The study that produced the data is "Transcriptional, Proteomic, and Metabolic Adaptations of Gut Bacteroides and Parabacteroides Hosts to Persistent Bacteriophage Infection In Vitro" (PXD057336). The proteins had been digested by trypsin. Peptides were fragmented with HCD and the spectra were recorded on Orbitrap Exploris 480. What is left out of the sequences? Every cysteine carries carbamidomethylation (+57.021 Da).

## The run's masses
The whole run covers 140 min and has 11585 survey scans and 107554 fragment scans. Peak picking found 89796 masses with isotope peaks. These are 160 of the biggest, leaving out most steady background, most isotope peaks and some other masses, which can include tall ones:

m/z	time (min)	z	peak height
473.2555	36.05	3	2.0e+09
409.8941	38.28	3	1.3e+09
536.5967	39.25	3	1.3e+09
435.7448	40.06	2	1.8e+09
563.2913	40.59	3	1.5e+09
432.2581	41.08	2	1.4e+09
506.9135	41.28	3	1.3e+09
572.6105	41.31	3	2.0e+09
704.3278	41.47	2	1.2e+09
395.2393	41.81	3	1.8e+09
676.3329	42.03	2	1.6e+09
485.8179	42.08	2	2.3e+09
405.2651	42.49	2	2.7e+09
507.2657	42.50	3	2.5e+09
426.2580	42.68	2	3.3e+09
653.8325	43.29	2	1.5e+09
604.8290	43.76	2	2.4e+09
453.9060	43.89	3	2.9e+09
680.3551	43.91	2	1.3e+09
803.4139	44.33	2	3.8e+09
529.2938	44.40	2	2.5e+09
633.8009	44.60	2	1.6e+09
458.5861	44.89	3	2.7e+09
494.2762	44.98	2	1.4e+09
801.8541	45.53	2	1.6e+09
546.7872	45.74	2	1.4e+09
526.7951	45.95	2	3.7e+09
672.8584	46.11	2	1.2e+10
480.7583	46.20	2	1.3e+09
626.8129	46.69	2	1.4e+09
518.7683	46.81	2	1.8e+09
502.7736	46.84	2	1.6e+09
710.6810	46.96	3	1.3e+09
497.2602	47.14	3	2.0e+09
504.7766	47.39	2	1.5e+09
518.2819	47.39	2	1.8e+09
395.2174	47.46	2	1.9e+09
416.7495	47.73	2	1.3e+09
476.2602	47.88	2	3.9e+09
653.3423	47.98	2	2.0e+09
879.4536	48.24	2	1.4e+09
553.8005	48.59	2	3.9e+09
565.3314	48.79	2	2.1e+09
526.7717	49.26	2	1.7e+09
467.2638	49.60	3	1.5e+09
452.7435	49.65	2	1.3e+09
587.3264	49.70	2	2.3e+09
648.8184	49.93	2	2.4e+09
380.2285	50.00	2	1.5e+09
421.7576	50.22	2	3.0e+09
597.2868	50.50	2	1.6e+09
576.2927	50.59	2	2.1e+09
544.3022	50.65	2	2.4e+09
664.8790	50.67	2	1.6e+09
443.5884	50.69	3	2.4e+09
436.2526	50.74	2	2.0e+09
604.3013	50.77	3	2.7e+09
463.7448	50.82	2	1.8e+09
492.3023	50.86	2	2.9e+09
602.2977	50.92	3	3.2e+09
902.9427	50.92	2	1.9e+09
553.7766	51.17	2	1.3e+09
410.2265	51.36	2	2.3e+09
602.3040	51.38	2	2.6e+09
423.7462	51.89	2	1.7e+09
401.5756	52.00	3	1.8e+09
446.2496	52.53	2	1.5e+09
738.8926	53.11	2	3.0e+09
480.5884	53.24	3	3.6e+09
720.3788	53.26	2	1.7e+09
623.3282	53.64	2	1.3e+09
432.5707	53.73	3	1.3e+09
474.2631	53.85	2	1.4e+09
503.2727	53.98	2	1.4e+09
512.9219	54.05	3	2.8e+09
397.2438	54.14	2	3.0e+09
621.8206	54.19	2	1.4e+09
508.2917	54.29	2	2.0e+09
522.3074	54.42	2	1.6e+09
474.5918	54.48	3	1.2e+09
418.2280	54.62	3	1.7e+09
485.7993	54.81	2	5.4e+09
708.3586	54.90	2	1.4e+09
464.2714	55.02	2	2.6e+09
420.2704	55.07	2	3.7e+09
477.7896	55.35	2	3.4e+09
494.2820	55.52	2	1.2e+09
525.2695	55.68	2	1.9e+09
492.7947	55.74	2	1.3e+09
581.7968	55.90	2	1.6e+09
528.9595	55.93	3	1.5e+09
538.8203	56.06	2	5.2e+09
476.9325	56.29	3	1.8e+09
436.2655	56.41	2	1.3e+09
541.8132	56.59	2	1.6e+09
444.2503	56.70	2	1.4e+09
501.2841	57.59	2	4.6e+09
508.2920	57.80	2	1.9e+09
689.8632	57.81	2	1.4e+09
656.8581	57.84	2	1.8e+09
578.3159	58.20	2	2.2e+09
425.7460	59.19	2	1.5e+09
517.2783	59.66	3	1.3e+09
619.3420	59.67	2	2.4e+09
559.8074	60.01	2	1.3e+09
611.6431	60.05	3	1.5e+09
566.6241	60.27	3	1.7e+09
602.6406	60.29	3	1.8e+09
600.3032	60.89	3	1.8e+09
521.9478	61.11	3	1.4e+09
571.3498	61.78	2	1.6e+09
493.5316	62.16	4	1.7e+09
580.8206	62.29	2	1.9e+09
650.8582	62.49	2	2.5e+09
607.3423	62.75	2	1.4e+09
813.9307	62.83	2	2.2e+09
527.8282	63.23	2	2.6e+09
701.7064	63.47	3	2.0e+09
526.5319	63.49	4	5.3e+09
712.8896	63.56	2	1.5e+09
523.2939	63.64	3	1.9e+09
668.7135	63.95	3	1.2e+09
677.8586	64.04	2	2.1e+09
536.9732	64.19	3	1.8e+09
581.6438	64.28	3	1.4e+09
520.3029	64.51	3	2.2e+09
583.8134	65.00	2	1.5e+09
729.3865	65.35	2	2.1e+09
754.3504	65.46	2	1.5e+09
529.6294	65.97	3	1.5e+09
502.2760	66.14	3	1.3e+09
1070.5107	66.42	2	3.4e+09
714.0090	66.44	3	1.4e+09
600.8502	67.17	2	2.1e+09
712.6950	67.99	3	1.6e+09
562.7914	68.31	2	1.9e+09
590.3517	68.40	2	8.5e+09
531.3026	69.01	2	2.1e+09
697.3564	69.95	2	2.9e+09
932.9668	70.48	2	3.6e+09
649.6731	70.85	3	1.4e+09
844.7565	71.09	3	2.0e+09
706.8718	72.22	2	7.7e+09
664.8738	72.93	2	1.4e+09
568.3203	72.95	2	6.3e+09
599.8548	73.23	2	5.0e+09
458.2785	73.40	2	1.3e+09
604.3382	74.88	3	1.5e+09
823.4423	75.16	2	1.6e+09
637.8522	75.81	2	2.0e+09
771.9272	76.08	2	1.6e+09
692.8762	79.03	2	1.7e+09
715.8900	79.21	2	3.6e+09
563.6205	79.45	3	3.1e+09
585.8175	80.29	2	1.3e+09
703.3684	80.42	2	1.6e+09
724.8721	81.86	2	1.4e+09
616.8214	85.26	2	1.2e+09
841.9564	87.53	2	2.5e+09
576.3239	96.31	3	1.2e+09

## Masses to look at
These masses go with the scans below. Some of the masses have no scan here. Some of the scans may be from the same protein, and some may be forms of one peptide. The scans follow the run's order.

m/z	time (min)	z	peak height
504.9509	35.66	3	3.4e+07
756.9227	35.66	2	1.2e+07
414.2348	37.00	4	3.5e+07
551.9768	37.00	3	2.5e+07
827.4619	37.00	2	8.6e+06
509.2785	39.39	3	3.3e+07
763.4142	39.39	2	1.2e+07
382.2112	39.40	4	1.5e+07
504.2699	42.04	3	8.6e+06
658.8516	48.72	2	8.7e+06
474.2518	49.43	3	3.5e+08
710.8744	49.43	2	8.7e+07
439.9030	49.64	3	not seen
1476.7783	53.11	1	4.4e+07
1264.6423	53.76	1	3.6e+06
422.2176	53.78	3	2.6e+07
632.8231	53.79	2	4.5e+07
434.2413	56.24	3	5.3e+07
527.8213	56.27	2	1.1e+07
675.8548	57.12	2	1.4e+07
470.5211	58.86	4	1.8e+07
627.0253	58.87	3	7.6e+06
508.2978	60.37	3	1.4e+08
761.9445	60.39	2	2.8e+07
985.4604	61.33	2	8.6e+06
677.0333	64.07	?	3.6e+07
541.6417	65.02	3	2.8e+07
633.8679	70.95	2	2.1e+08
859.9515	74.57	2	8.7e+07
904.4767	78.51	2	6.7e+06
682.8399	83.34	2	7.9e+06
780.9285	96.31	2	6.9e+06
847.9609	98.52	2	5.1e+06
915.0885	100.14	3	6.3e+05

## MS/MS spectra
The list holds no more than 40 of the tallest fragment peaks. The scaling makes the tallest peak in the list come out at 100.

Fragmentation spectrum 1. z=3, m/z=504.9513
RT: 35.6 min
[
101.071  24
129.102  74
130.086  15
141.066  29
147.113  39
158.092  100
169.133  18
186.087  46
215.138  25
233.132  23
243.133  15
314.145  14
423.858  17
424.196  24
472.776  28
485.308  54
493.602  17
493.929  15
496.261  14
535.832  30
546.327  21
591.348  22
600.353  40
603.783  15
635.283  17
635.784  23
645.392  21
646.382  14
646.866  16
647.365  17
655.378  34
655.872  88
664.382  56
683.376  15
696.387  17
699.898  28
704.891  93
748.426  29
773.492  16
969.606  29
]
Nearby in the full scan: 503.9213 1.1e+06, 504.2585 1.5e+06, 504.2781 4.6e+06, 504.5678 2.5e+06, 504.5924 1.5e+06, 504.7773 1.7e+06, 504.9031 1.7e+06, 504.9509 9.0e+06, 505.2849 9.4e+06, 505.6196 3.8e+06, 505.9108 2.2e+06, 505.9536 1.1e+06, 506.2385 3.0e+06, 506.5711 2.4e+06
Leading candidate: NAQETPVKVGDKVK, firm, 99%
Assigned peaks: imm Q (101.071), y1-H2O (129.102), y1-NH3 (130.086), y1 (147.113), a2 (158.092), b2 (186.087), b3 (314.145), y9^2 (485.308), y10^2 (535.832), y5 (546.327), y11-H2O^2 (591.348), y11^2 (600.353), y6 (645.392), y12-H2O^2 (655.378), y12-NH3^2 (655.872), y12^2 (664.382), y13^2 (699.898), y7 (773.492), y9 (969.606)

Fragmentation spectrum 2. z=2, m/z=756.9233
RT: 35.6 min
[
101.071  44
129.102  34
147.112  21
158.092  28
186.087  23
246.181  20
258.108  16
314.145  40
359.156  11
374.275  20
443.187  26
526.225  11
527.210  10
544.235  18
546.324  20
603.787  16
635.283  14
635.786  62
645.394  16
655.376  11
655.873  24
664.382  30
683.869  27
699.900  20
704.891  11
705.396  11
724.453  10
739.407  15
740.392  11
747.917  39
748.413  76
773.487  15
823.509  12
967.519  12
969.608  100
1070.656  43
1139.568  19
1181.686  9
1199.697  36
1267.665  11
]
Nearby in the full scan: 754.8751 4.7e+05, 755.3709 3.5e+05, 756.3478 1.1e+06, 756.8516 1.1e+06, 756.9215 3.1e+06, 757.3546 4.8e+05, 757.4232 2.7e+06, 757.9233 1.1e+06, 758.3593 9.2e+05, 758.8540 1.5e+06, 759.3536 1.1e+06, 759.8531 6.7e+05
Same neutral mass as scan 1, in a different charge state and at about the same time. Recurring here: scan 1's b3, y1, y5, y6, y7, y9, y12^2 and y13^2.
Leading candidate: NAQETPVKVGDKVK, firm, 99%
Assigned peaks: imm Q (101.071), y1-H2O (129.102), y1 (147.112), a2 (158.092), b2 (186.087), y2 (246.181), int. QE (258.108), b3 (314.145), int. QET (359.156), y3 (374.275), b4 (443.187), b5-H2O (526.225), b5-NH3 (527.210), b5 (544.235), y5 (546.324), y6 (645.394), y12-H2O^2 (655.376), y12-NH3^2 (655.873), y12^2 (664.382), b13^2 (683.869), y13^2 (699.900), precursor-H2O^2 (747.917), precursor-NH3^2 (748.413), y7 (773.487), b9 (967.519), y9 (969.608), y10 (1070.656), b11 (1139.568), y11-H2O (1181.686), y11 (1199.697), b12 (1267.665)

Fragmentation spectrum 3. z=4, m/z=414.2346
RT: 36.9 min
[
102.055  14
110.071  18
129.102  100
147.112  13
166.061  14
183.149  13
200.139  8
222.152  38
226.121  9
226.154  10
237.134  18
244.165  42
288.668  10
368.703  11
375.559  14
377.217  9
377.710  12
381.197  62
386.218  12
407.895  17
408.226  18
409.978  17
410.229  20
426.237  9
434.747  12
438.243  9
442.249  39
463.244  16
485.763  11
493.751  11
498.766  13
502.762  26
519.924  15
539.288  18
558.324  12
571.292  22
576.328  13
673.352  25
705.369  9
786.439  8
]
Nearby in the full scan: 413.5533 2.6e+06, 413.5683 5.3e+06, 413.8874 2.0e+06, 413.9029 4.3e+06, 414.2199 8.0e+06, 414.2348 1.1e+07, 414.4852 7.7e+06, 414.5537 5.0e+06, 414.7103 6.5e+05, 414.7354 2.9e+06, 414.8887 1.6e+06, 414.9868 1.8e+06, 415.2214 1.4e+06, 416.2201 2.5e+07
Leading candidate: KAELNKSPLDDAKPK, firm, 99%
Assigned peaks: imm E (102.055), y1-H2O (129.102), y1 (147.112), b2 (200.139), y4^2 (222.152), y2-H2O (226.154), y2 (244.165), b7-H2O^2 (377.217), b7-NH3^2 (377.710), b7^2 (386.218), precursor-NH3^4 (409.978), precursor-NH3^4 M+1 (410.229), b8-NH3^2 (426.237), b8^2 (434.747), y8^2 (442.249), y9^2 (485.763), y5 (558.324), y6 (673.352), y7 (786.439)

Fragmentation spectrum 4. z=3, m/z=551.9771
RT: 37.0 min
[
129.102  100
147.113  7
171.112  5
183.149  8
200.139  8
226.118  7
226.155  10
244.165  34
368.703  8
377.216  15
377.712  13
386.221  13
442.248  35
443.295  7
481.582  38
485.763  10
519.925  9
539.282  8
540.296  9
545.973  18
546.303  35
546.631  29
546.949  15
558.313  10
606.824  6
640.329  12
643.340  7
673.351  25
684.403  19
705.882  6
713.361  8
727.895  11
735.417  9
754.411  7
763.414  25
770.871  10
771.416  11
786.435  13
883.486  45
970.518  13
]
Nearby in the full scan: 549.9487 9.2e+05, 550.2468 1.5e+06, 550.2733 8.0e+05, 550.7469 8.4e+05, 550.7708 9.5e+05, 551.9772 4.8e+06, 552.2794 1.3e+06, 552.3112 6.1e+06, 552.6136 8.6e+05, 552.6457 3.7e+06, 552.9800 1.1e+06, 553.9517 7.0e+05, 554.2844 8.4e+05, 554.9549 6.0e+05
The same neutral mass as scan 3, in a different charge state and at about the same time. Shared peaks include that scan's b2, b7^2, y1, y2, y6, y7, y8^2 and y9^2.
Leading candidate: KAELNKSPLDDAKPK, firm, 99%
Assigned peaks: y1-H2O (129.102), y1 (147.113), b2 (200.139), y2-H2O (226.155), y2 (244.165), b7-H2O^2 (377.216), b7-NH3^2 (377.712), b7^2 (386.221), y8^2 (442.248), y4 (443.295), y9^2 (485.763), b5-NH3 (539.282), precursor-H2O^3 (545.973), precursor-NH3^3 (546.303), int. PLDDAK (640.329), y6 (673.351), b6 (684.403), b13^2 (705.882), y13^2 (727.895), b14^2 (754.411), y14^2 (763.414), y7 (786.435), y8 (883.486), y9 (970.518)

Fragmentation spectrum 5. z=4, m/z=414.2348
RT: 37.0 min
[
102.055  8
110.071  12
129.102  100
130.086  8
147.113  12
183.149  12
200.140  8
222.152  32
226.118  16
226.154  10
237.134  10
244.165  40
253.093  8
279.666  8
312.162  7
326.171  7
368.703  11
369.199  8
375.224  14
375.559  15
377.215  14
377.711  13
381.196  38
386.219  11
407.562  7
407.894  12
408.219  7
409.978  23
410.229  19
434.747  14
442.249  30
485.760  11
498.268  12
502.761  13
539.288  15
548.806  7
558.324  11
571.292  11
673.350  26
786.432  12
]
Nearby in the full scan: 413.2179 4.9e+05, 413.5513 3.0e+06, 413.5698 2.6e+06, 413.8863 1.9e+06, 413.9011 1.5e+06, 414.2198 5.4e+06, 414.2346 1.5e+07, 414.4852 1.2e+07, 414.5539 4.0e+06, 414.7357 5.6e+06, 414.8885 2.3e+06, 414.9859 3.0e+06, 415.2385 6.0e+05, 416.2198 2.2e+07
The same neutral mass as scan 4, in a different charge state and at about the same time. The peaks in common include that scan's b2, b7^2, y1, y2, y6, y7, y8^2 and y9^2.
Leading candidate: KAELNKSPLDDAKPK, firm, 99%
Assigned peaks: imm E (102.055), y1-H2O (129.102), y1-NH3 (130.086), y1 (147.113), b2 (200.140), y4^2 (222.152), y2-H2O (226.154), y2 (244.165), y5^2 (279.666), int. PLD (326.171), b7-H2O^2 (377.215), b7-NH3^2 (377.711), b7^2 (386.219), precursor-NH3^4 (409.978), precursor-NH3^4 M+1 (410.229), b8^2 (434.747), y8^2 (442.249), y9^2 (485.760), b5-NH3 (539.288), b10^2 (548.806), y5 (558.324), y6 (673.350), y7 (786.432)

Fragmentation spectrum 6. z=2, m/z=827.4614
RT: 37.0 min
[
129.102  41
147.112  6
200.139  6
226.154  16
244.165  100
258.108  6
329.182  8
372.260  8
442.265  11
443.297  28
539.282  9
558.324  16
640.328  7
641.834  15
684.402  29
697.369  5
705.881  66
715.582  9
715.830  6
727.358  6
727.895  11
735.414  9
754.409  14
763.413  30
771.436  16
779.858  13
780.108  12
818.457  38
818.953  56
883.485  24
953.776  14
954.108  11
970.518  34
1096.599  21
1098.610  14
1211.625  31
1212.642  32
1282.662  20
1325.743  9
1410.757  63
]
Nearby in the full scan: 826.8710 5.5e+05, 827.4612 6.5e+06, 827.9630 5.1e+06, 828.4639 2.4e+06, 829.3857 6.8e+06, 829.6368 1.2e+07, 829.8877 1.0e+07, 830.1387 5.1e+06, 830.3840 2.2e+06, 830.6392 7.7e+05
Same neutral mass as scan 3, at another charge and at about the same time. Shared peaks include that scan's b2, y1, y2 and y5.
Leading candidate: KAELNKSPLDDAKPK, firm, 99%
Assigned peaks: y1-H2O (129.102), y1 (147.112), b2 (200.139), y2-H2O (226.154), y2 (244.165), b3 (329.182), y3 (372.260), b4 (442.265), y4 (443.297), b5-NH3 (539.282), y5 (558.324), int. PLDDAK (640.328), b12^2 (641.834), b6 (684.402), b13-NH3^2 (697.369), b13^2 (705.881), y13^2 (727.895), b14^2 (754.409), y14^2 (763.413), b7 (771.436), precursor-H2O^2 (818.457), precursor-NH3^2 (818.953), y8 (883.485), y9 (970.518), b10 (1096.599), y10 (1098.610), b11 (1211.625), b12 (1282.662), y12 (1325.743), b13 (1410.757)

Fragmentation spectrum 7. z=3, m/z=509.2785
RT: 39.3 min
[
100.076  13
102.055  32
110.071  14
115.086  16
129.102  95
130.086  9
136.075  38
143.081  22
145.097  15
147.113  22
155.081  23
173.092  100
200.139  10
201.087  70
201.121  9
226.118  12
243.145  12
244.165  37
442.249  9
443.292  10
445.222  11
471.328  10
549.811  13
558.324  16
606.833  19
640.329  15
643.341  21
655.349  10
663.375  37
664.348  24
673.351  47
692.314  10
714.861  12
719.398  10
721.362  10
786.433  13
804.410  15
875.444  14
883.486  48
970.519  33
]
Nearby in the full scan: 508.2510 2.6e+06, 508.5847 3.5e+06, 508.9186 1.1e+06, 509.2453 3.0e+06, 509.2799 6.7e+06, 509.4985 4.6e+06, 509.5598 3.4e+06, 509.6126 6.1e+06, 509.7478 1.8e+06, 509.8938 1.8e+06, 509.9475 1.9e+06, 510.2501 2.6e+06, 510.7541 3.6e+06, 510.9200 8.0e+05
Compared with scan 6, this peptide measures about 128.09 Da lighter. The peaks in common include that scan's y1, y2, y4, y5, y8 and y9. Moved by the same mass: scan 6's b3 to 201.087 (b2 here), b7 to 643.341 (b6 here).
Leading candidate: AELNKSPLDDAKPK, firm, 99%
Assigned peaks: imm E (102.055), y1-H2O (129.102), y1-NH3 (130.086), y1 (147.113), a2 (173.092), int. AK (200.139), b2 (201.087), int. NK (243.145), y2 (244.165), y8^2 (442.249), y4 (443.292), y10^2 (549.811), y5 (558.324), y11^2 (606.833), int. PLDDAK (640.329), b6 (643.341), y12^2 (663.375), y6 (673.351), y7 (786.433), y8 (883.486), y9 (970.519)

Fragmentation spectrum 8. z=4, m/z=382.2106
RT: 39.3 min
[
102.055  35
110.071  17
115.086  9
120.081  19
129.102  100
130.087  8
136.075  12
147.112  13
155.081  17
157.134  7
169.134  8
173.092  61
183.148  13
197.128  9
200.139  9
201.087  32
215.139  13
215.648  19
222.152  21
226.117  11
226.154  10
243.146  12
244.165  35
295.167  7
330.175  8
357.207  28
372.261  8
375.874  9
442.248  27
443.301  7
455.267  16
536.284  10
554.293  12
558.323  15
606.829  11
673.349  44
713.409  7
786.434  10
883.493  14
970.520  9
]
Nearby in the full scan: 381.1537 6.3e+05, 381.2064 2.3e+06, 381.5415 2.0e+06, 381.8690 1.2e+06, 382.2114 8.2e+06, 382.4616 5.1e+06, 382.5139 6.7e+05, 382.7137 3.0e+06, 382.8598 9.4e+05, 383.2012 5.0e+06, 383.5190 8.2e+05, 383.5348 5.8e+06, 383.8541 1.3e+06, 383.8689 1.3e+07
Same neutral mass as scan 7, in a different charge state and at about the same time. The peaks in common include scan 7's y4, y5, y6, y7, y8, y8^2, y9 and y11^2.
Leading candidate: AELNKSPLDDAKPK, firm, 99%
Assigned peaks: imm E (102.055), y1-H2O (129.102), y1-NH3 (130.087), y1 (147.112), a2 (173.092), int. AK (200.139), b2 (201.087), y4^2 (222.152), y2-H2O (226.154), int. NK (243.146), y2 (244.165), y8^3 (295.167), int. NKS (330.175), y3 (372.261), y8^2 (442.248), y4 (443.301), y5 (558.323), y11^2 (606.829), y6 (673.349), y7 (786.434), y8 (883.493), y9 (970.520)

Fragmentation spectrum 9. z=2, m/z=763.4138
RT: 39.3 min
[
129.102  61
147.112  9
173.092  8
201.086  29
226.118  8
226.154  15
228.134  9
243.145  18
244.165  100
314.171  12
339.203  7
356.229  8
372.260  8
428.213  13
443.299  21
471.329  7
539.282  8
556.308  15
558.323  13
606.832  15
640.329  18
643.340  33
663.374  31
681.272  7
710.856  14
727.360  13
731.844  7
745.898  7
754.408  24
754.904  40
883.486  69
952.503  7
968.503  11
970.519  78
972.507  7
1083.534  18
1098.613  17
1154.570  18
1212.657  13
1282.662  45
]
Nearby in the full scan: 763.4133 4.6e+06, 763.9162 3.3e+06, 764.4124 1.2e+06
The same neutral mass as scan 8, in a different charge state and at about the same time. Recurring here: that scan's y1, y2, y3, y4, y5, y8, y9 and y11^2.
Leading candidate: AELNKSPLDDAKPK, firm, 99%
Assigned peaks: y1-H2O (129.102), y1 (147.112), a2 (173.092), b2 (201.086), y2-H2O (226.154), int. LN (228.134), int. NK (243.145), y2 (244.165), b3 (314.171), int. LNK (356.229), y3 (372.260), b4 (428.213), y4 (443.299), b5-NH3 (539.282), b5 (556.308), y5 (558.323), y11^2 (606.832), int. PLDDAK (640.329), b6 (643.340), y12^2 (663.374), precursor-H2O^2 (754.408), precursor-NH3^2 (754.904), y8 (883.486), y9-H2O (952.503), b9 (968.503), y9 (970.519), b10 (1083.534), y10 (1098.613), b11 (1154.570), y11 (1212.657), b12 (1282.662)

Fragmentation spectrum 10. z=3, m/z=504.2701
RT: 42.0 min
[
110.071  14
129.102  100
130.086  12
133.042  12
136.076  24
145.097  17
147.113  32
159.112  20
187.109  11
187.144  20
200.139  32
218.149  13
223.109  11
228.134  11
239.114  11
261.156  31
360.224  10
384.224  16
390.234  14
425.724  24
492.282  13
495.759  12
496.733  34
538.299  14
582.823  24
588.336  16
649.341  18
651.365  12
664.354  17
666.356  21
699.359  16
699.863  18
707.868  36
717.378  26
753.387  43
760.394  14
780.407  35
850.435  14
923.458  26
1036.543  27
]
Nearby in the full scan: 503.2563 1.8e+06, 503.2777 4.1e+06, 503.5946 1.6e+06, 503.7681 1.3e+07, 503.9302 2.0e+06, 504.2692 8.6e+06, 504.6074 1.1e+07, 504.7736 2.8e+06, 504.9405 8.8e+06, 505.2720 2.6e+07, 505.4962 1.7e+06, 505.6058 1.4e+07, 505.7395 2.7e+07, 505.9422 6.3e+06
Leading candidate: unassigned

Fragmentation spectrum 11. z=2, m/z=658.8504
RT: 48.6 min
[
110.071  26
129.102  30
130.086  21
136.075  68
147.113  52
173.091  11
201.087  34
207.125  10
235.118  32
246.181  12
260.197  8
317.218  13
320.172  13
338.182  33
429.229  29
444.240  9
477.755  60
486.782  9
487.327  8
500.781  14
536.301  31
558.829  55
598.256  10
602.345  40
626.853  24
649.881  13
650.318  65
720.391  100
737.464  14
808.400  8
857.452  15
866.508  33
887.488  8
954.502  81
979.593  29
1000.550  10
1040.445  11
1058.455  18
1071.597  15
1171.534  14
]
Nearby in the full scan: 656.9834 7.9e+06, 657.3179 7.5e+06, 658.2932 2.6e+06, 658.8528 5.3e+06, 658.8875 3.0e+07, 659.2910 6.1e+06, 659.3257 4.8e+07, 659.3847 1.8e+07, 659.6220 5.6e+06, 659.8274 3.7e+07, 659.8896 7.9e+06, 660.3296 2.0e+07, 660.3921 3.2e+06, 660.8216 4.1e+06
Leading candidate: DM[Oxidation]AGIGRPVSLGK, tentative, 60%
Assigned peaks: y1-H2O (129.102), y1-NH3 (130.086), y1 (147.113), y3 (317.218), precursor-CH4SO^2 (626.853)
Further peaks fit a co-eluting peptide: ISHIEHLGIAVK/2 at m/z 658.89, with y2 (246.181), b3 (338.182), y5 (487.327), y7 (737.464), y8 (866.508), y9 (979.593), b10 (1071.597)

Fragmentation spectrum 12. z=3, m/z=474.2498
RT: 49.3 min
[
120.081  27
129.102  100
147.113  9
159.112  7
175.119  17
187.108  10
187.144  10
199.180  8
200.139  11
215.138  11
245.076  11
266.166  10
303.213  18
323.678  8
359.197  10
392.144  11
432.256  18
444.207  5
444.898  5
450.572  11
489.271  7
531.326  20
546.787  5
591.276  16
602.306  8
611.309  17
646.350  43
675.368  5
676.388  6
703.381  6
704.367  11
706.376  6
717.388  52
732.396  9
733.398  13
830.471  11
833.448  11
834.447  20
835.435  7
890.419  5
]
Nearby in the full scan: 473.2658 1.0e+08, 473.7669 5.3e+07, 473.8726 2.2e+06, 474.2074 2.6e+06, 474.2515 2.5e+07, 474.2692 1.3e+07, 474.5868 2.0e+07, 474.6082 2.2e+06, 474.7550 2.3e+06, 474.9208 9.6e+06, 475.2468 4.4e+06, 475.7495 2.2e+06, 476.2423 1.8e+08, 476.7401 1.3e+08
Leading candidate: AKEDFLADVEKR, firm, 99%
Assigned peaks: imm F (120.081), y1 (175.119), b2 (200.139), int. ED (245.076), y4^2 (266.166), y2 (303.213), y5^2 (323.678), y6^2 (359.197), int. EDF (392.144), y3 (432.256), b4 (444.207), y11^3 (450.572), y8^2 (489.271), y4 (531.326), y9^2 (546.787), b5 (591.276), y10-H2O^2 (602.306), y10^2 (611.309), y5 (646.350), y6 (717.388), y7 (830.471), b8 (890.419)

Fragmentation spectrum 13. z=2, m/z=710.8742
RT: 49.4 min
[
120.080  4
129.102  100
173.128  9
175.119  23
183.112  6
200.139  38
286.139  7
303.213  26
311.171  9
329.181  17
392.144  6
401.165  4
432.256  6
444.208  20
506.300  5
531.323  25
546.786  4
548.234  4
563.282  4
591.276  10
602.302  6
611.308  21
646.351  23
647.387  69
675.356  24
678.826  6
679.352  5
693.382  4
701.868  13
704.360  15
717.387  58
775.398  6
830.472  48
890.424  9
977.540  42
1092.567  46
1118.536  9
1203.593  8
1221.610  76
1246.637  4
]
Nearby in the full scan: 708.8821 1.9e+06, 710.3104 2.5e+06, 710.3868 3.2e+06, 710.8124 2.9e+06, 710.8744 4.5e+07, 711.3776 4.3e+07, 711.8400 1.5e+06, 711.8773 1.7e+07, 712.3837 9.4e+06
Same neutral mass as scan 12, in a different charge state and at about the same time. Recurring here: scan 12's y2, y3, y4, y5, y6, y7, y9^2 and y10^2.
Leading candidate: AKEDFLADVEKR, firm, 99%
Assigned peaks: imm F (120.080), y1 (175.119), b2-NH3 (183.112), b2 (200.139), int. ADV (286.139), y2 (303.213), b3-H2O (311.171), b3 (329.181), int. EDF (392.144), y3 (432.256), b4 (444.208), y4 (531.323), y9^2 (546.786), a5 (563.282), b5 (591.276), y10-H2O^2 (602.302), y10^2 (611.308), y5 (646.351), y11^2 (675.356), precursor-H2O^2 (701.868), b6 (704.360), y6 (717.387), b7 (775.398), y7 (830.472), b8 (890.424), y8 (977.540), y9 (1092.567), b10 (1118.536), y10-H2O (1203.593), y10 (1221.610), b11 (1246.637)

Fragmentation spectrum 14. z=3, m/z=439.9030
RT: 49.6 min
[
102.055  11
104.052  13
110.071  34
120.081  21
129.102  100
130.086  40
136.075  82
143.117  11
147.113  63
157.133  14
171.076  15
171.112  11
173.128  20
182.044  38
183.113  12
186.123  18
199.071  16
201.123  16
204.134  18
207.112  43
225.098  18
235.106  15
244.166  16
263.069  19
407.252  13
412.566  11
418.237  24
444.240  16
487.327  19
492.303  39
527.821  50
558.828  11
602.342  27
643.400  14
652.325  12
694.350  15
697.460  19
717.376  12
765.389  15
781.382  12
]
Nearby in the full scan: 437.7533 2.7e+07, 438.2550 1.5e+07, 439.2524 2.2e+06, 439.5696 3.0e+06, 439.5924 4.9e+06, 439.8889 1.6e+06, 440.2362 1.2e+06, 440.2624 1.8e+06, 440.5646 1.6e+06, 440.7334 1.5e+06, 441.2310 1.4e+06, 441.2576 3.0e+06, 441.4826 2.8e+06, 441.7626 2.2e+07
Leading candidate: DM[Oxidation]AGIGRPVSLGK picked at isotope +1, good, 85%
Assigned peaks: imm M (104.052), y1-H2O (129.102), y1-NH3 (130.086), y1 (147.113), y2-H2O (186.123), b2-CH4SO (199.071), y2 (204.134), b2 (263.069), y8^2 (407.252), precursor-CH4SO^3 (418.237), y10^2 (492.303), y11^2 (527.821)

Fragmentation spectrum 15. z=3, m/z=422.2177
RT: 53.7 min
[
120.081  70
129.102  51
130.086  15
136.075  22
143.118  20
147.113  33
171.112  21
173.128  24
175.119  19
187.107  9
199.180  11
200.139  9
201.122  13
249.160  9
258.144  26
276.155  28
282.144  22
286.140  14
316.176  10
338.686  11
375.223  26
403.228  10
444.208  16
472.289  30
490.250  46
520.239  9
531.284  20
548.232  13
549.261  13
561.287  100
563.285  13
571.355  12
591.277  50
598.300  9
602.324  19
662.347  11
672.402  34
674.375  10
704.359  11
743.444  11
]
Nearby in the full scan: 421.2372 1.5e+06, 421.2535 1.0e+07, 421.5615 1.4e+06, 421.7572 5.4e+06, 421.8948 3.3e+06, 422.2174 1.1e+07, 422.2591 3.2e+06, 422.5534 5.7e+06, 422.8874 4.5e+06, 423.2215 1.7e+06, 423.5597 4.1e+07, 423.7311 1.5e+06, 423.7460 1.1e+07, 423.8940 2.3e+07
Against scan 12, this peptide measures about 156.10 Da lighter. Recurring here: that scan's b2, b4 and b5. Shifted by that mass: that scan's y2 to 147.113 (y1 here), y3 to 276.155 (y2 here), y4 to 375.223 (y3 here), y5 to 490.250 (y4 here), y6 to 561.287 (y5 here).
Leading candidate: AKEDFLADVEK, firm, 99%
Assigned peaks: imm F (120.081), y1-H2O (129.102), y1-NH3 (130.086), y1 (147.113), b2 (200.139), y2-H2O (258.144), y2 (276.155), int. ADV (286.140), y3 (375.223), b4 (444.208), y4 (490.250), int. KEDF (520.239), y5 (561.287), a5 (563.285), b5 (591.277), y6 (674.375), b6 (704.359)
Further peaks fit a co-eluting peptide: KDGFTLAQEVR/3 at m/z 421.89, with y1 (175.119), y3 (403.228), y4 (531.284), y5 (602.324), b6 (662.347)

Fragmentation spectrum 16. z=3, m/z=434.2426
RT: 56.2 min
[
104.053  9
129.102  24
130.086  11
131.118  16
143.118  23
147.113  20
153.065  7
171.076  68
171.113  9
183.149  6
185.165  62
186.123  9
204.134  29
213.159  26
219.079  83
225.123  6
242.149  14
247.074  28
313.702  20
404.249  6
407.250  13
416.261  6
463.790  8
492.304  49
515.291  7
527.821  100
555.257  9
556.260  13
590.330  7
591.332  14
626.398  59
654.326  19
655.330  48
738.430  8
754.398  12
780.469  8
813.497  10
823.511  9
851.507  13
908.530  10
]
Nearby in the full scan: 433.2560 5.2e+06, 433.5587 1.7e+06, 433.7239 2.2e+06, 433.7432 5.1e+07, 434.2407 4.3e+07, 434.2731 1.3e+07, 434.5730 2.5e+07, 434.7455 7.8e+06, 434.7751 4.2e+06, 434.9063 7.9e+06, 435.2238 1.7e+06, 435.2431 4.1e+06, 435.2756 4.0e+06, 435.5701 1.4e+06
Leading candidate: DMAGIGRPVSLGK, good, 90%
Assigned peaks: imm M (104.053), y1-H2O (129.102), y1-NH3 (130.086), int. GI-CO (143.118), y1 (147.113), int. GI (171.113), y2-H2O (186.123), y2 (204.134), a2 (219.079), int. AGI (242.149), b2 (247.074), y4 (404.249), y8^2 (407.250), y9^2 (463.790), y10^2 (492.304), y11^2 (527.821), y8 (813.497)

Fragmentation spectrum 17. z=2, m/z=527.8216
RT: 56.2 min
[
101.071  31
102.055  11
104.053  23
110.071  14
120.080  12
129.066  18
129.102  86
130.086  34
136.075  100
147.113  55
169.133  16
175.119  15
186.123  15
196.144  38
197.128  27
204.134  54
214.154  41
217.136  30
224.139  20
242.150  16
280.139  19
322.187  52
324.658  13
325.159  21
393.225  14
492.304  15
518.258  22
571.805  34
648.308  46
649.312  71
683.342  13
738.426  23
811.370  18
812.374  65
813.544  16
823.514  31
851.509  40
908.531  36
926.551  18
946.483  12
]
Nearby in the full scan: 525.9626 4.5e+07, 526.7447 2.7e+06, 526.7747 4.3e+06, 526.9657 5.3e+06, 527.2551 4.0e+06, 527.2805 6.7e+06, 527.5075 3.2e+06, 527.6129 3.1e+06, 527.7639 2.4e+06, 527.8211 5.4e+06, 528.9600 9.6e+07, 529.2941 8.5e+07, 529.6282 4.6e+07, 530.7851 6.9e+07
Against scan 16, this peptide measures about 246.08 Da lighter. The peaks in common include that scan's y1, y2 and y10^2.
Leading candidate: AGIGRPVSLGK, firm, 99%
Assigned peaks: a2 (101.071), b2 (129.066), y1-H2O (129.102), y1-NH3 (130.086), y1 (147.113), y2-H2O (186.123), y2 (204.134), a3 (214.154), b3-H2O (224.139), b3 (242.150), y10^2 (492.304), b8 (738.426), a9 (823.514), b9 (851.509), b10 (908.531)

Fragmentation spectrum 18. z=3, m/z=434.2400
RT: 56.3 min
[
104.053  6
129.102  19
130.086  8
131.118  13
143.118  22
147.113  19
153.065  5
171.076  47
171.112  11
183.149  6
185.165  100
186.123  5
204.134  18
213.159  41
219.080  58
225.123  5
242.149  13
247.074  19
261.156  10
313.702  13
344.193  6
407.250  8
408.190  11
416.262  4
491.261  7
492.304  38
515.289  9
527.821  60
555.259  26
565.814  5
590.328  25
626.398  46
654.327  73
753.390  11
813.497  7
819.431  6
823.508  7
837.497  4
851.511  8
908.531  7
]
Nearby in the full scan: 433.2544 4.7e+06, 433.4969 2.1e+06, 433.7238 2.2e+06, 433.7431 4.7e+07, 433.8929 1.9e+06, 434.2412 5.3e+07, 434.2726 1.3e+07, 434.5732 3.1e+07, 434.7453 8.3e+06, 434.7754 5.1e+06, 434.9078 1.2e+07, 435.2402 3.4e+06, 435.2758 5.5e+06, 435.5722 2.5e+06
The same precursor as scan 16 and at about the same time. The peaks in common include that scan's b2, y1, y2, y8, y8^2, y10^2 and y11^2.
Leading candidate: DMAGIGRPVSLGK, good, 90%
Assigned peaks: imm M (104.053), y1-H2O (129.102), y1-NH3 (130.086), y1 (147.113), y2-H2O (186.123), y2 (204.134), a2 (219.080), int. AGI (242.149), b2 (247.074), y8^2 (407.250), y10^2 (492.304), y11^2 (527.821), y8 (813.497)

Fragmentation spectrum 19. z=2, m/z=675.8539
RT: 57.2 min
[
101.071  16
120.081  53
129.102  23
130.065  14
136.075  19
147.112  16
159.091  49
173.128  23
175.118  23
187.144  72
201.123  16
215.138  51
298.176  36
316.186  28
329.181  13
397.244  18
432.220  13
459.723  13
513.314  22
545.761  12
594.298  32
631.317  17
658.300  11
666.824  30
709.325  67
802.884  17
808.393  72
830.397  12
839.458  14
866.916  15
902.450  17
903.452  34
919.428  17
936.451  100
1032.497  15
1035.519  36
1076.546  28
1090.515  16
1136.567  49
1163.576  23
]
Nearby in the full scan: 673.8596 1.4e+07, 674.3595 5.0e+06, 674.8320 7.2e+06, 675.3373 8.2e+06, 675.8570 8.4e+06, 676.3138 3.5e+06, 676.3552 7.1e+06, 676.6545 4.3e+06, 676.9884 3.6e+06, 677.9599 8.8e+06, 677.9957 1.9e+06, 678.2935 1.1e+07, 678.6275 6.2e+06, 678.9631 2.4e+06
Leading candidate: TLTVQVDGQAYR, firm, 99%
Assigned peaks: imm Q (101.071), imm Y (136.075), int. TV-CO (173.128), y1 (175.118), a2 (187.144), int. TV (201.123), b2 (215.138), b3-H2O (298.176), b3 (316.186), int. TVQ (329.181), b4-H2O (397.244), y8-H2O^2 (459.723), y5 (594.298), y6 (709.325), y7 (808.393), y8-NH3 (919.428), y8 (936.451), y9 (1035.519), y10 (1136.567)

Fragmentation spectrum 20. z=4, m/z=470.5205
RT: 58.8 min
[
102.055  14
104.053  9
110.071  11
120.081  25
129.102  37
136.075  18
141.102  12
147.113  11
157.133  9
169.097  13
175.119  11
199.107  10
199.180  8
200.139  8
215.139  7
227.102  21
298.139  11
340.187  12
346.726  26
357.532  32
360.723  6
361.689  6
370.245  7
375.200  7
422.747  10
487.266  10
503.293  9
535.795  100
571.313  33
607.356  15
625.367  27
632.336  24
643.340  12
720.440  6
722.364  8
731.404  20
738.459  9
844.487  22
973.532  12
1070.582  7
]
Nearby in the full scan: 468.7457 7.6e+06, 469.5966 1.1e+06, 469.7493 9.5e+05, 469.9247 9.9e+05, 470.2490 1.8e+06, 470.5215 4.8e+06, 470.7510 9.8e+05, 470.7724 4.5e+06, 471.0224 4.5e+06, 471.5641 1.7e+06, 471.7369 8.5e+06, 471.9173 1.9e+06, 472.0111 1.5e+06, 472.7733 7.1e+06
Leading candidate: AGKLPGTLAPELVEKAER, firm, 99%
Assigned peaks: imm E (102.055), b3-H2O^2 (120.081), int. AP-CO (141.102), int. AP (169.097), y1 (175.119), int. PE-CO (199.107), int. KA (200.139), int. TL (215.139), int. PE (227.102), int. APE (298.139), int. PEL (340.187), y9^3 (357.532), b8-H2O^2 (360.723), b4 (370.245), y3 (375.200), y7^2 (422.747), y8^2 (487.266), y4 (503.293), y9^2 (535.795), y10^2 (571.313), b7-H2O (607.356), b7 (625.367), y5 (632.336), b8-H2O (720.440), y6 (731.404), y7 (844.487), y8 (973.532), y9 (1070.582)

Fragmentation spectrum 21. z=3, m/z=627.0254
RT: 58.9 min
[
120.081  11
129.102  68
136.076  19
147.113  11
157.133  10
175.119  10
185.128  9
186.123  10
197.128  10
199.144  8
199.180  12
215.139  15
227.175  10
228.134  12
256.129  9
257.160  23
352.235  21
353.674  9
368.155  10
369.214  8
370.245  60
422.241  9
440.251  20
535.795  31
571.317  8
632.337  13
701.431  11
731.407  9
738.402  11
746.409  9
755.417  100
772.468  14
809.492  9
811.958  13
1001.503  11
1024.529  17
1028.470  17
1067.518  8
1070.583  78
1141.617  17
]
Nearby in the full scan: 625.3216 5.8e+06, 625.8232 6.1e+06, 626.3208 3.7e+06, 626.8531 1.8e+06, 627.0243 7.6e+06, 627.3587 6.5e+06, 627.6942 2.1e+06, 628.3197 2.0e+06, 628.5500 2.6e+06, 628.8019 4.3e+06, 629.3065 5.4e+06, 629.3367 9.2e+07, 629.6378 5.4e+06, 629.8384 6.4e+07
The same neutral mass as scan 20, at another charge and at about the same time. Shared peaks include that scan's b4, y1, y5, y6, y9, y9^2 and y10^2.
Leading candidate: AGKLPGTLAPELVEKAER, good, 90%
Assigned peaks: b3-H2O^2 (120.081), int. LA-CO (157.133), y1 (175.119), int. LA (185.128), int. GK (186.123), int. TL-H2O (197.128), int. TL (215.139), int. PGT (256.129), b3 (257.160), b4-H2O (352.235), int. LPGT (369.214), b4 (370.245), int. PGTLA (440.251), y9^2 (535.795), y10^2 (571.317), y5 (632.337), y6 (731.407), y14-H2O^2 (746.409), y14^2 (755.417), b9 (809.492), y15^2 (811.958), y9 (1070.583), y10 (1141.617)

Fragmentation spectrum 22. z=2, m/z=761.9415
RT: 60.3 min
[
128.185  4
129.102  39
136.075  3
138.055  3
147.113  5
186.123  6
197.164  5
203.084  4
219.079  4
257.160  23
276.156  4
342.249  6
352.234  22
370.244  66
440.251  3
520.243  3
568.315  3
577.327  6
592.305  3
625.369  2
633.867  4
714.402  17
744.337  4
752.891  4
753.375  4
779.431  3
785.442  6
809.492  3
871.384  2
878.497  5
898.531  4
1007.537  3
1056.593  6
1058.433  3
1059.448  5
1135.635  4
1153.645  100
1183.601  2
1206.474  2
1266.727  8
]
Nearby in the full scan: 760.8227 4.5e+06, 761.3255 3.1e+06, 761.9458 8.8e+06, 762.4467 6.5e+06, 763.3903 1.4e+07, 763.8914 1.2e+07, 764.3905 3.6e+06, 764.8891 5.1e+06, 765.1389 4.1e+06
Compared with scan 20, the neutral mass is about 356.18 Da lighter. Shared peaks include scan 20's b4 and b7. Shifted by that mass: scan 20's y4 to 147.113 (y1 here), y5 to 276.156 (y2 here), y9 to 714.402 (y6 here).
Leading candidate: AGKLPGTLAPELVEK, firm, 99%
Assigned peaks: y1-H2O (129.102), y1 (147.113), int. GK (186.123), b3 (257.160), y2 (276.156), a4 (342.249), b4-H2O (352.234), b4 (370.244), int. PGTLA (440.251), y11-H2O^2 (568.315), y11^2 (577.327), b7 (625.369), y12^2 (633.867), y6 (714.402), y7 (785.442), b9 (809.492), y8 (898.531), y10 (1056.593), y11-H2O (1135.635), y11 (1153.645), y12 (1266.727)

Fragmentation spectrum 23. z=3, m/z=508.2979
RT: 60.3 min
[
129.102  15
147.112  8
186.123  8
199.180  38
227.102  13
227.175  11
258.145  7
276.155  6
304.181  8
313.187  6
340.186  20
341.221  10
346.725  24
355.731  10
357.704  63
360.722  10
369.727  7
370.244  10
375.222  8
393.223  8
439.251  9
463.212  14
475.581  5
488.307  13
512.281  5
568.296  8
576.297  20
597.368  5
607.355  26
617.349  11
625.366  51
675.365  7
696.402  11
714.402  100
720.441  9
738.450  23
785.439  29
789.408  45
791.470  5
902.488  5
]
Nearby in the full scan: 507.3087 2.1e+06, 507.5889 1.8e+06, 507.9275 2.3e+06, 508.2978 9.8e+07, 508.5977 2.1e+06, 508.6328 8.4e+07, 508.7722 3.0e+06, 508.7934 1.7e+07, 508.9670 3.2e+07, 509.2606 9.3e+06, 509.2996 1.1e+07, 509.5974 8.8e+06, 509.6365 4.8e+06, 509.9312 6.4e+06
Same neutral mass as scan 22, at another charge and at about the same time. The peaks in common include that scan's b4, b7, y1, y2, y6 and y7.
Leading candidate: AGKLPGTLAPELVEK, firm, 99%
Assigned peaks: y1-H2O (129.102), y1 (147.112), int. GK (186.123), int. PE (227.102), y2-H2O (258.145), y2 (276.155), b7-H2O^2 (304.181), b7^2 (313.187), int. PEL (340.186), y6^2 (357.704), b8-H2O^2 (360.722), b8^2 (369.727), b4 (370.244), y3 (375.222), y7^2 (393.223), int. PELV (439.251), y4 (488.307), int. PELVE (568.296), a7 (597.368), b7-H2O (607.355), y5 (617.349), b7 (625.366), y6 (714.402), b8-H2O (720.441), b8 (738.450), y7 (785.439), b9-H2O (791.470)
Further peaks fit a co-eluting peptide: IINVLGSDGK/2 at m/z 508.29, with b2 (227.175), y5 (463.212), y6 (576.297), y7 (675.365), y8 (789.408), y9 (902.488)

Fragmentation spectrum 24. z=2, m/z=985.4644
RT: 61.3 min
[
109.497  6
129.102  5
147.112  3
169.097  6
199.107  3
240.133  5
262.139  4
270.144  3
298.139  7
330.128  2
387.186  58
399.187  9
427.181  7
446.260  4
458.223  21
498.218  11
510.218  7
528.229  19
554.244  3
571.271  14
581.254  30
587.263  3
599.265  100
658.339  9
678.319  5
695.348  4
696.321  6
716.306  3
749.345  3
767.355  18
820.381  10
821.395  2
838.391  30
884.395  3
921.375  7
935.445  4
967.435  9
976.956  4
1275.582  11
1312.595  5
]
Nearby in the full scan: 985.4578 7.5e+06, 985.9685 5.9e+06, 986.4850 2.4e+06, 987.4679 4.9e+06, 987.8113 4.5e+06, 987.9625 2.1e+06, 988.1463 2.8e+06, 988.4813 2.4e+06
Leading candidate: KFFTGNPQDNYPDALDK, good, 90%
Assigned peaks: y1-H2O (129.102), y1 (147.112), y2 (262.139), y4 (446.260), y10-NH3^2 (581.254), y6 (658.339), b6-NH3 (678.319), b6 (695.348), b12-H2O^2 (696.321), y7 (821.395), y8 (935.445), precursor-NH3^2 (976.956), y11 (1275.582), b11 (1312.595)

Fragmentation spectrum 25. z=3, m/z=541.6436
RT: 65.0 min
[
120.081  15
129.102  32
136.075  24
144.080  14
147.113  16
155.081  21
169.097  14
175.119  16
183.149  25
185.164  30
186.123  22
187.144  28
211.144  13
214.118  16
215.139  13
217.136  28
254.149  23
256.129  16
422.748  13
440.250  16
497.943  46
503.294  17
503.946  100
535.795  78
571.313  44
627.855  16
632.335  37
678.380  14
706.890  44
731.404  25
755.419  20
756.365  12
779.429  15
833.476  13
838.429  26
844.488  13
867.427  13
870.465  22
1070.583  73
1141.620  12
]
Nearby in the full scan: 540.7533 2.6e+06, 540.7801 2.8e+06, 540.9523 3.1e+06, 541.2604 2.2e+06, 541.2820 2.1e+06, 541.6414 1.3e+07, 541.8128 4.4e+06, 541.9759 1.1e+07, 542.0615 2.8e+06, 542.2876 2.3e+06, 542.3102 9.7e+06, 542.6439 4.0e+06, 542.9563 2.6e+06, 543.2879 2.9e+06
Relative to scan 20, the neutral mass is about 256.14 Da lighter. The peaks in common include that scan's y4, y5, y6, y7, y7^2, y9, y9^2 and y10^2.
Leading candidate: LPGTLAPELVEKAER, firm, 99%
Assigned peaks: int. PG (155.081), int. AP (169.097), y1 (175.119), a2 (183.149), int. TL-CO (187.144), b2 (211.144), int. TL (215.139), int. PGT (256.129), y7^2 (422.748), int. PGTLA (440.250), y4 (503.294), y14^3 (503.946), y9^2 (535.795), y10^2 (571.313), y11^2 (627.855), y5 (632.335), y12^2 (678.380), y13^2 (706.890), y6 (731.404), y14^2 (755.419), b8 (779.429), y7 (844.488), y9 (1070.583), y10 (1141.620)

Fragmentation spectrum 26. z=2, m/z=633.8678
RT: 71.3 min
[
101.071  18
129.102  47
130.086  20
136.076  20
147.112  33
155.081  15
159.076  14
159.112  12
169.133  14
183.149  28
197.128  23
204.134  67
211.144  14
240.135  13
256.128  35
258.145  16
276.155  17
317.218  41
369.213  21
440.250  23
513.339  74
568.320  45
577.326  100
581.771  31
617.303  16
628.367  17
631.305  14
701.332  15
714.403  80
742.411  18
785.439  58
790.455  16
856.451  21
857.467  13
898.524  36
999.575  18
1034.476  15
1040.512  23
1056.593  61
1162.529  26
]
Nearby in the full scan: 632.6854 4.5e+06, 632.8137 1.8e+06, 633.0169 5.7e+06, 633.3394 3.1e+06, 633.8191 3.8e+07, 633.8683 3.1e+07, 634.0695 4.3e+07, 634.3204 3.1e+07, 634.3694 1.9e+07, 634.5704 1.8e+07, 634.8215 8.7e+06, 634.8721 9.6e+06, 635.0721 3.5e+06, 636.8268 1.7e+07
Relative to scan 22, the neutral mass is about 256.15 Da lighter. Recurring here: that scan's y1, y2, y6, y7, y8, y10 and y11^2. Shifted by that mass: scan 22's b7 to 369.213 (b4 here).
Leading candidate: LPGTLAPELVEK, firm, 99%
Assigned peaks: y1-H2O (129.102), y1-NH3 (130.086), y1 (147.112), int. PG (155.081), int. GT (159.076), a2 (183.149), b2 (211.144), int. PGT (256.128), y2-H2O (258.145), y2 (276.155), b4 (369.213), int. PGTLA (440.250), y11-H2O^2 (568.320), y11^2 (577.326), y6 (714.403), y7 (785.439), y8 (898.524), y9 (999.575), y10 (1056.593)
Further peaks fit a co-eluting peptide: VGDNYDKIEQVASVSANNDPVIGK/4 at m/z 633.82, with y2 (204.134), y3 (317.218), y5 (513.339), y6 (628.367), y7 (742.411), y8 (856.451), b9 (1034.476), b10 (1162.529)

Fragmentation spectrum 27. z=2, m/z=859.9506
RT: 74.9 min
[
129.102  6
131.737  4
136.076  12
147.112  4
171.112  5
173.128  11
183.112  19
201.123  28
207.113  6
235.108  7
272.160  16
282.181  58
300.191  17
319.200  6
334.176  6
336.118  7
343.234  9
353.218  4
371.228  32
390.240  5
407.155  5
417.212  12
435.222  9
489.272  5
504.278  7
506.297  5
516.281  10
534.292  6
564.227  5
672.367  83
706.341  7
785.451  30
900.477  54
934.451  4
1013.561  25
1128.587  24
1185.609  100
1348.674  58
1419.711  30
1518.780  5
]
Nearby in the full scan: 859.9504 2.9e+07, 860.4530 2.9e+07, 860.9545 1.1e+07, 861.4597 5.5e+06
Leading candidate: VTVAYGDIDLPANATAK, firm, 99%
Assigned peaks: y1-H2O (129.102), imm Y (136.076), y1 (147.112), int. VA (171.112), a2 (173.128), b2-H2O (183.112), b2 (201.123), int. AY-CO (207.113), int. AY (235.108), int. TVA (272.160), b3-H2O (282.181), b3 (300.191), y3 (319.200), int. VAY (334.176), int. YGD (336.118), a4 (343.234), b4-H2O (353.218), b4 (371.228), int. AYGD (407.155), int. TVAY (435.222), y5 (504.278), a5 (506.297), b5-H2O (516.281), b5 (534.292), y7 (672.367), b7 (706.341), y8 (785.451), y9 (900.477), b9 (934.451), y10 (1013.561), y11 (1128.587), y12 (1185.609), y13 (1348.674), y14 (1419.711), y15 (1518.780)

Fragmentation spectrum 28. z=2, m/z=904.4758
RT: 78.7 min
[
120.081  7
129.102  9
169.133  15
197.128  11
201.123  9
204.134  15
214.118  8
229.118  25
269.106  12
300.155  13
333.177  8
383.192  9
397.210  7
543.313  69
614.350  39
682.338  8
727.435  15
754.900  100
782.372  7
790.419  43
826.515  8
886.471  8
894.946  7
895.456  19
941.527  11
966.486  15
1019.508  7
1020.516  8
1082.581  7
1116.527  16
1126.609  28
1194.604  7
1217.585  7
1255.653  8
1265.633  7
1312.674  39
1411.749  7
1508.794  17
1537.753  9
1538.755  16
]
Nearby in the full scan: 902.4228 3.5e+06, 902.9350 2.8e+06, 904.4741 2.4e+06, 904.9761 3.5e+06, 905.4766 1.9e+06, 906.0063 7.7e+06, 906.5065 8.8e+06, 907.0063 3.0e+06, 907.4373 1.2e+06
Leading candidate: VEAPVGEGQDVIAPLEGK, firm, 99%
Assigned peaks: y1-H2O (129.102), int. PV-CO (169.133), int. PV (197.128), a2 (201.123), y2 (204.134), b2 (229.118), b3 (300.155), y3 (333.177), int. PVGE (383.192), b4 (397.210), y5 (543.313), y6 (614.350), b7 (682.338), y7 (727.435), y15^2 (754.900), y16^2 (790.419), y9 (941.527), y11 (1126.609), b12 (1194.604), y12 (1255.653), b13 (1265.633), y13 (1312.674), y14 (1411.749), y15 (1508.794)

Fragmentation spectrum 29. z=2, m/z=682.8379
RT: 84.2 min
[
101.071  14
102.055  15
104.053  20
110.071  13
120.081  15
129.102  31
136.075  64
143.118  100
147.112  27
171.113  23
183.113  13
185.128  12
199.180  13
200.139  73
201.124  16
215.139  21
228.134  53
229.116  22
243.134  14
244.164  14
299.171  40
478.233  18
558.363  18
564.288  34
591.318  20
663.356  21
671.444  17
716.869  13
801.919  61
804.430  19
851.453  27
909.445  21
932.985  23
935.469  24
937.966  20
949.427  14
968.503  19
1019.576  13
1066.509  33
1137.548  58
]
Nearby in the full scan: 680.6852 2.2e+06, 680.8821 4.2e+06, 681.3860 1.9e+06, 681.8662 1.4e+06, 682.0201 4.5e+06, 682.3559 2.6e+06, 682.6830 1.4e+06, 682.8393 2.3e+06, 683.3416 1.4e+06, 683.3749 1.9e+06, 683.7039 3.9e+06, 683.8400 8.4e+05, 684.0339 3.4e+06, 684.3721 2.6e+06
Leading candidate: NLAMMNVIAMEK, firm, 99%
Assigned peaks: imm E (102.055), imm M (104.053), y1-H2O (129.102), y1 (147.112), a2 (200.139), b2 (228.134), b3 (299.171), y4 (478.233), y5 (591.318), y7 (804.430), y8 (935.469), y9 (1066.509), y10 (1137.548)

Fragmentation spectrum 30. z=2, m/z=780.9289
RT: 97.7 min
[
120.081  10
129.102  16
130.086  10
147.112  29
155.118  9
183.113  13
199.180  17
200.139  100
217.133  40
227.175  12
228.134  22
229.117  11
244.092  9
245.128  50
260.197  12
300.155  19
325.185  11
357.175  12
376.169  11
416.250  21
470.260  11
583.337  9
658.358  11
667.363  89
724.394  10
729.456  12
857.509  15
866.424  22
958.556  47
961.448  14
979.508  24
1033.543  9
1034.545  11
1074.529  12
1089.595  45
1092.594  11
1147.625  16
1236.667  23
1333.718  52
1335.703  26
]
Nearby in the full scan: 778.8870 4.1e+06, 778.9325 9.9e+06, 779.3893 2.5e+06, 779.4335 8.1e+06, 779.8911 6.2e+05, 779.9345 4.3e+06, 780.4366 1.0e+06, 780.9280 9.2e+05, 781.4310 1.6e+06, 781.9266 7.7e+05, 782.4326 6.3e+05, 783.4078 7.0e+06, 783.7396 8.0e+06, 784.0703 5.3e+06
Leading candidate: NLPFMTQDQLLIK, firm, 99%
Assigned peaks: imm F (120.081), y1-H2O (129.102), y1-NH3 (130.086), y1 (147.112), int. LL-CO (199.180), a2 (200.139), int. PF-CO (217.133), int. LL (227.175), b2 (228.134), int. QD (244.092), int. PF (245.128), y2 (260.197), b3 (325.185), int. DQL (357.175), int. PFM (376.169), int. DQLL (470.260), y11-H2O^2 (658.358), y11^2 (667.363), y6 (729.456), y7 (857.509), y8 (958.556), y9 (1089.595), y10 (1236.667), y11 (1333.718)

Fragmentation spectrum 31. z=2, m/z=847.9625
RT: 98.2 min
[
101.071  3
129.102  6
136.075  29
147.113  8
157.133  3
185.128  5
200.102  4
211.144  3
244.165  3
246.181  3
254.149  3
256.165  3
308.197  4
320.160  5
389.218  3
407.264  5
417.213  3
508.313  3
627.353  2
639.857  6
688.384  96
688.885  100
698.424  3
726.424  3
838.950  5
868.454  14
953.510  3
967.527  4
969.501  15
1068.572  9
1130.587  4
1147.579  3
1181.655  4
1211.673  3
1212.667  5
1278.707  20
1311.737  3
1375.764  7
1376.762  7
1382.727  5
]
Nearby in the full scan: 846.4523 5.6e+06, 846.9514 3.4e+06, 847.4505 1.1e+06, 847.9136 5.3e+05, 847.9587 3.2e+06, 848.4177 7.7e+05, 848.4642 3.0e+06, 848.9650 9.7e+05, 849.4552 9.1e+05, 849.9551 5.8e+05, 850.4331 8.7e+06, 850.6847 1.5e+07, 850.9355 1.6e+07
Leading candidate: VGYPPLVTPFSQYVK, firm, 99%
Assigned peaks: imm Q (101.071), a2 (129.102), imm Y (136.075), y1 (147.113), int. PL (211.144), y2 (246.181), int. PPL (308.197), b3 (320.160), a4 (389.218), int. PPLV (407.264), b4 (417.213), int. PPLVT (508.313), b6 (627.353), y11^2 (639.857), y12^2 (688.384), y12^2 M+1 (688.885), a7 (698.424), b7 (726.424), precursor-H2O^2 (838.950), y7 (868.454), y8 (969.501), y9 (1068.572), y10 (1181.655), y11 (1278.707), y12 (1375.764), y12 M+1 (1376.762)

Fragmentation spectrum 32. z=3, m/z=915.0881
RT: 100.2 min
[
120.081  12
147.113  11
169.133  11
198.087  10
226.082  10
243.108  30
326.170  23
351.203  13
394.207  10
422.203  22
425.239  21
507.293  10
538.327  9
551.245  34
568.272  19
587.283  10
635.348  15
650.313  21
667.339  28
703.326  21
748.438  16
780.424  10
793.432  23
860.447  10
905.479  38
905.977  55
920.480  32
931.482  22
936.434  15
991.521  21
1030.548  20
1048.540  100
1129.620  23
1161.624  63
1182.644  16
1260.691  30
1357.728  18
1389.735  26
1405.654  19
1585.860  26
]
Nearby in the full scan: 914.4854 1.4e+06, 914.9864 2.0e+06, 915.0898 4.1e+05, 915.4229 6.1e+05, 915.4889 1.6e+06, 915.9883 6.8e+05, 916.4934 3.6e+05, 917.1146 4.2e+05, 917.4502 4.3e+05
Leading candidate: ADFDGTITAICATPGDTVSEDDVLMK picked at isotope +1, tentative, 60%
Assigned peaks: imm F (120.081), y1 (147.113), y13^2 (703.326), y8 (936.434), y13 (1405.654)

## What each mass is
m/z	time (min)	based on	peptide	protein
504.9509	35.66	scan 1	NAQETPVKVGDKVK	Oxaloacetate decarboxylase (A0A3E4KPG0)
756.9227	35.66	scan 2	NAQETPVKVGDKVK	Oxaloacetate decarboxylase (A0A3E4KPG0)
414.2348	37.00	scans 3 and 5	KAELNKSPLDDAKPK	Oxaloacetate decarboxylase (A0A3E4KPG0)
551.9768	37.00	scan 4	KAELNKSPLDDAKPK	Oxaloacetate decarboxylase (A0A3E4KPG0)
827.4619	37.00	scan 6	KAELNKSPLDDAKPK	Oxaloacetate decarboxylase (A0A3E4KPG0)
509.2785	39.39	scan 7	AELNKSPLDDAKPK	Oxaloacetate decarboxylase (A0A3E4KPG0)
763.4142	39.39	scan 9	AELNKSPLDDAKPK	Oxaloacetate decarboxylase (A0A3E4KPG0)
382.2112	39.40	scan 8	AELNKSPLDDAKPK	Oxaloacetate decarboxylase (A0A3E4KPG0)
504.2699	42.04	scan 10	not assigned	-
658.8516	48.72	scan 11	DM[Oxidation]AGIGRPVSLGK (uncertain)	Oxaloacetate decarboxylase (A0A3E4KPG0), if the peptide is right
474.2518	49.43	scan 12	AKEDFLADVEKR	Oxaloacetate decarboxylase (A0A3E4KPG0)
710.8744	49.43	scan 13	AKEDFLADVEKR	Oxaloacetate decarboxylase (A0A3E4KPG0)
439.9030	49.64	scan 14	DM[Oxidation]AGIGRPVSLGK picked at isotope +1	Oxaloacetate decarboxylase (A0A3E4KPG0)
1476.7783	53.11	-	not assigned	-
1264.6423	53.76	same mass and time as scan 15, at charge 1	AKEDFLADVEK	Oxaloacetate decarboxylase (A0A3E4KPG0)
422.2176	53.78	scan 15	AKEDFLADVEK	Oxaloacetate decarboxylase (A0A3E4KPG0)
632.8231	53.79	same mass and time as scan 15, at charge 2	AKEDFLADVEK	Oxaloacetate decarboxylase (A0A3E4KPG0)
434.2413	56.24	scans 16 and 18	DMAGIGRPVSLGK	Oxaloacetate decarboxylase (A0A3E4KPG0)
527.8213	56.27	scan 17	AGIGRPVSLGK	Oxaloacetate decarboxylase (A0A3E4KPG0)
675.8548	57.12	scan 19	TLTVQVDGQAYR	Oxaloacetate decarboxylase (A0A3E4KPG0)
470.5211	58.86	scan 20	AGKLPGTLAPELVEKAER	Oxaloacetate decarboxylase (A0A3E4KPG0)
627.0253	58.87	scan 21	AGKLPGTLAPELVEKAER	Oxaloacetate decarboxylase (A0A3E4KPG0)
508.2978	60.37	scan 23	AGKLPGTLAPELVEK	Oxaloacetate decarboxylase (A0A3E4KPG0)
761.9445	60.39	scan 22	AGKLPGTLAPELVEK	Oxaloacetate decarboxylase (A0A3E4KPG0)
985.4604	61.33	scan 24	KFFTGNPQDNYPDALDK	Oxaloacetate decarboxylase (A0A3E4KPG0)
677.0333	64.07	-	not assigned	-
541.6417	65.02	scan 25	LPGTLAPELVEKAER	Oxaloacetate decarboxylase (A0A3E4KPG0)
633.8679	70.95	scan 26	LPGTLAPELVEK	Oxaloacetate decarboxylase (A0A3E4KPG0)
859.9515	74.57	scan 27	VTVAYGDIDLPANATAK	Oxaloacetate decarboxylase (A0A3E4KPG0)
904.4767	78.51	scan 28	VEAPVGEGQDVIAPLEGK	Oxaloacetate decarboxylase (A0A3E4KPG0)
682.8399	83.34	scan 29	NLAMMNVIAMEK	Oxaloacetate decarboxylase (A0A3E4KPG0)
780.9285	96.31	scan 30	NLPFMTQDQLLIK	Oxaloacetate decarboxylase (A0A3E4KPG0)
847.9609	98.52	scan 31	VGYPPLVTPFSQYVK	Oxaloacetate decarboxylase (A0A3E4KPG0)
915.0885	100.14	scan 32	ADFDGTITAICATPGDTVSEDDVLMK picked at isotope +1 (uncertain)	Oxaloacetate decarboxylase (A0A3E4KPG0), if the peptide is right

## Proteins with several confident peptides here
- Scans 1, 2, 3, 4, 5, 6, 7, 8, 9, 12, 13, 14, 15, 16, 17, 18, 19, 20, 21, 22, 23, 24, 25, 26, 27, 28, 29, 30 and 31: 18 peptides of Oxaloacetate decarboxylase (DWW10_13160, A0A3E4KPG0, Bacteroides intestinalis). These scans cover residues 177-189, 329-341, 353-379, 399-416, 420-436, 473-546 and 552-565 of its 611 residues. Scans 11 and 32 may belong here too.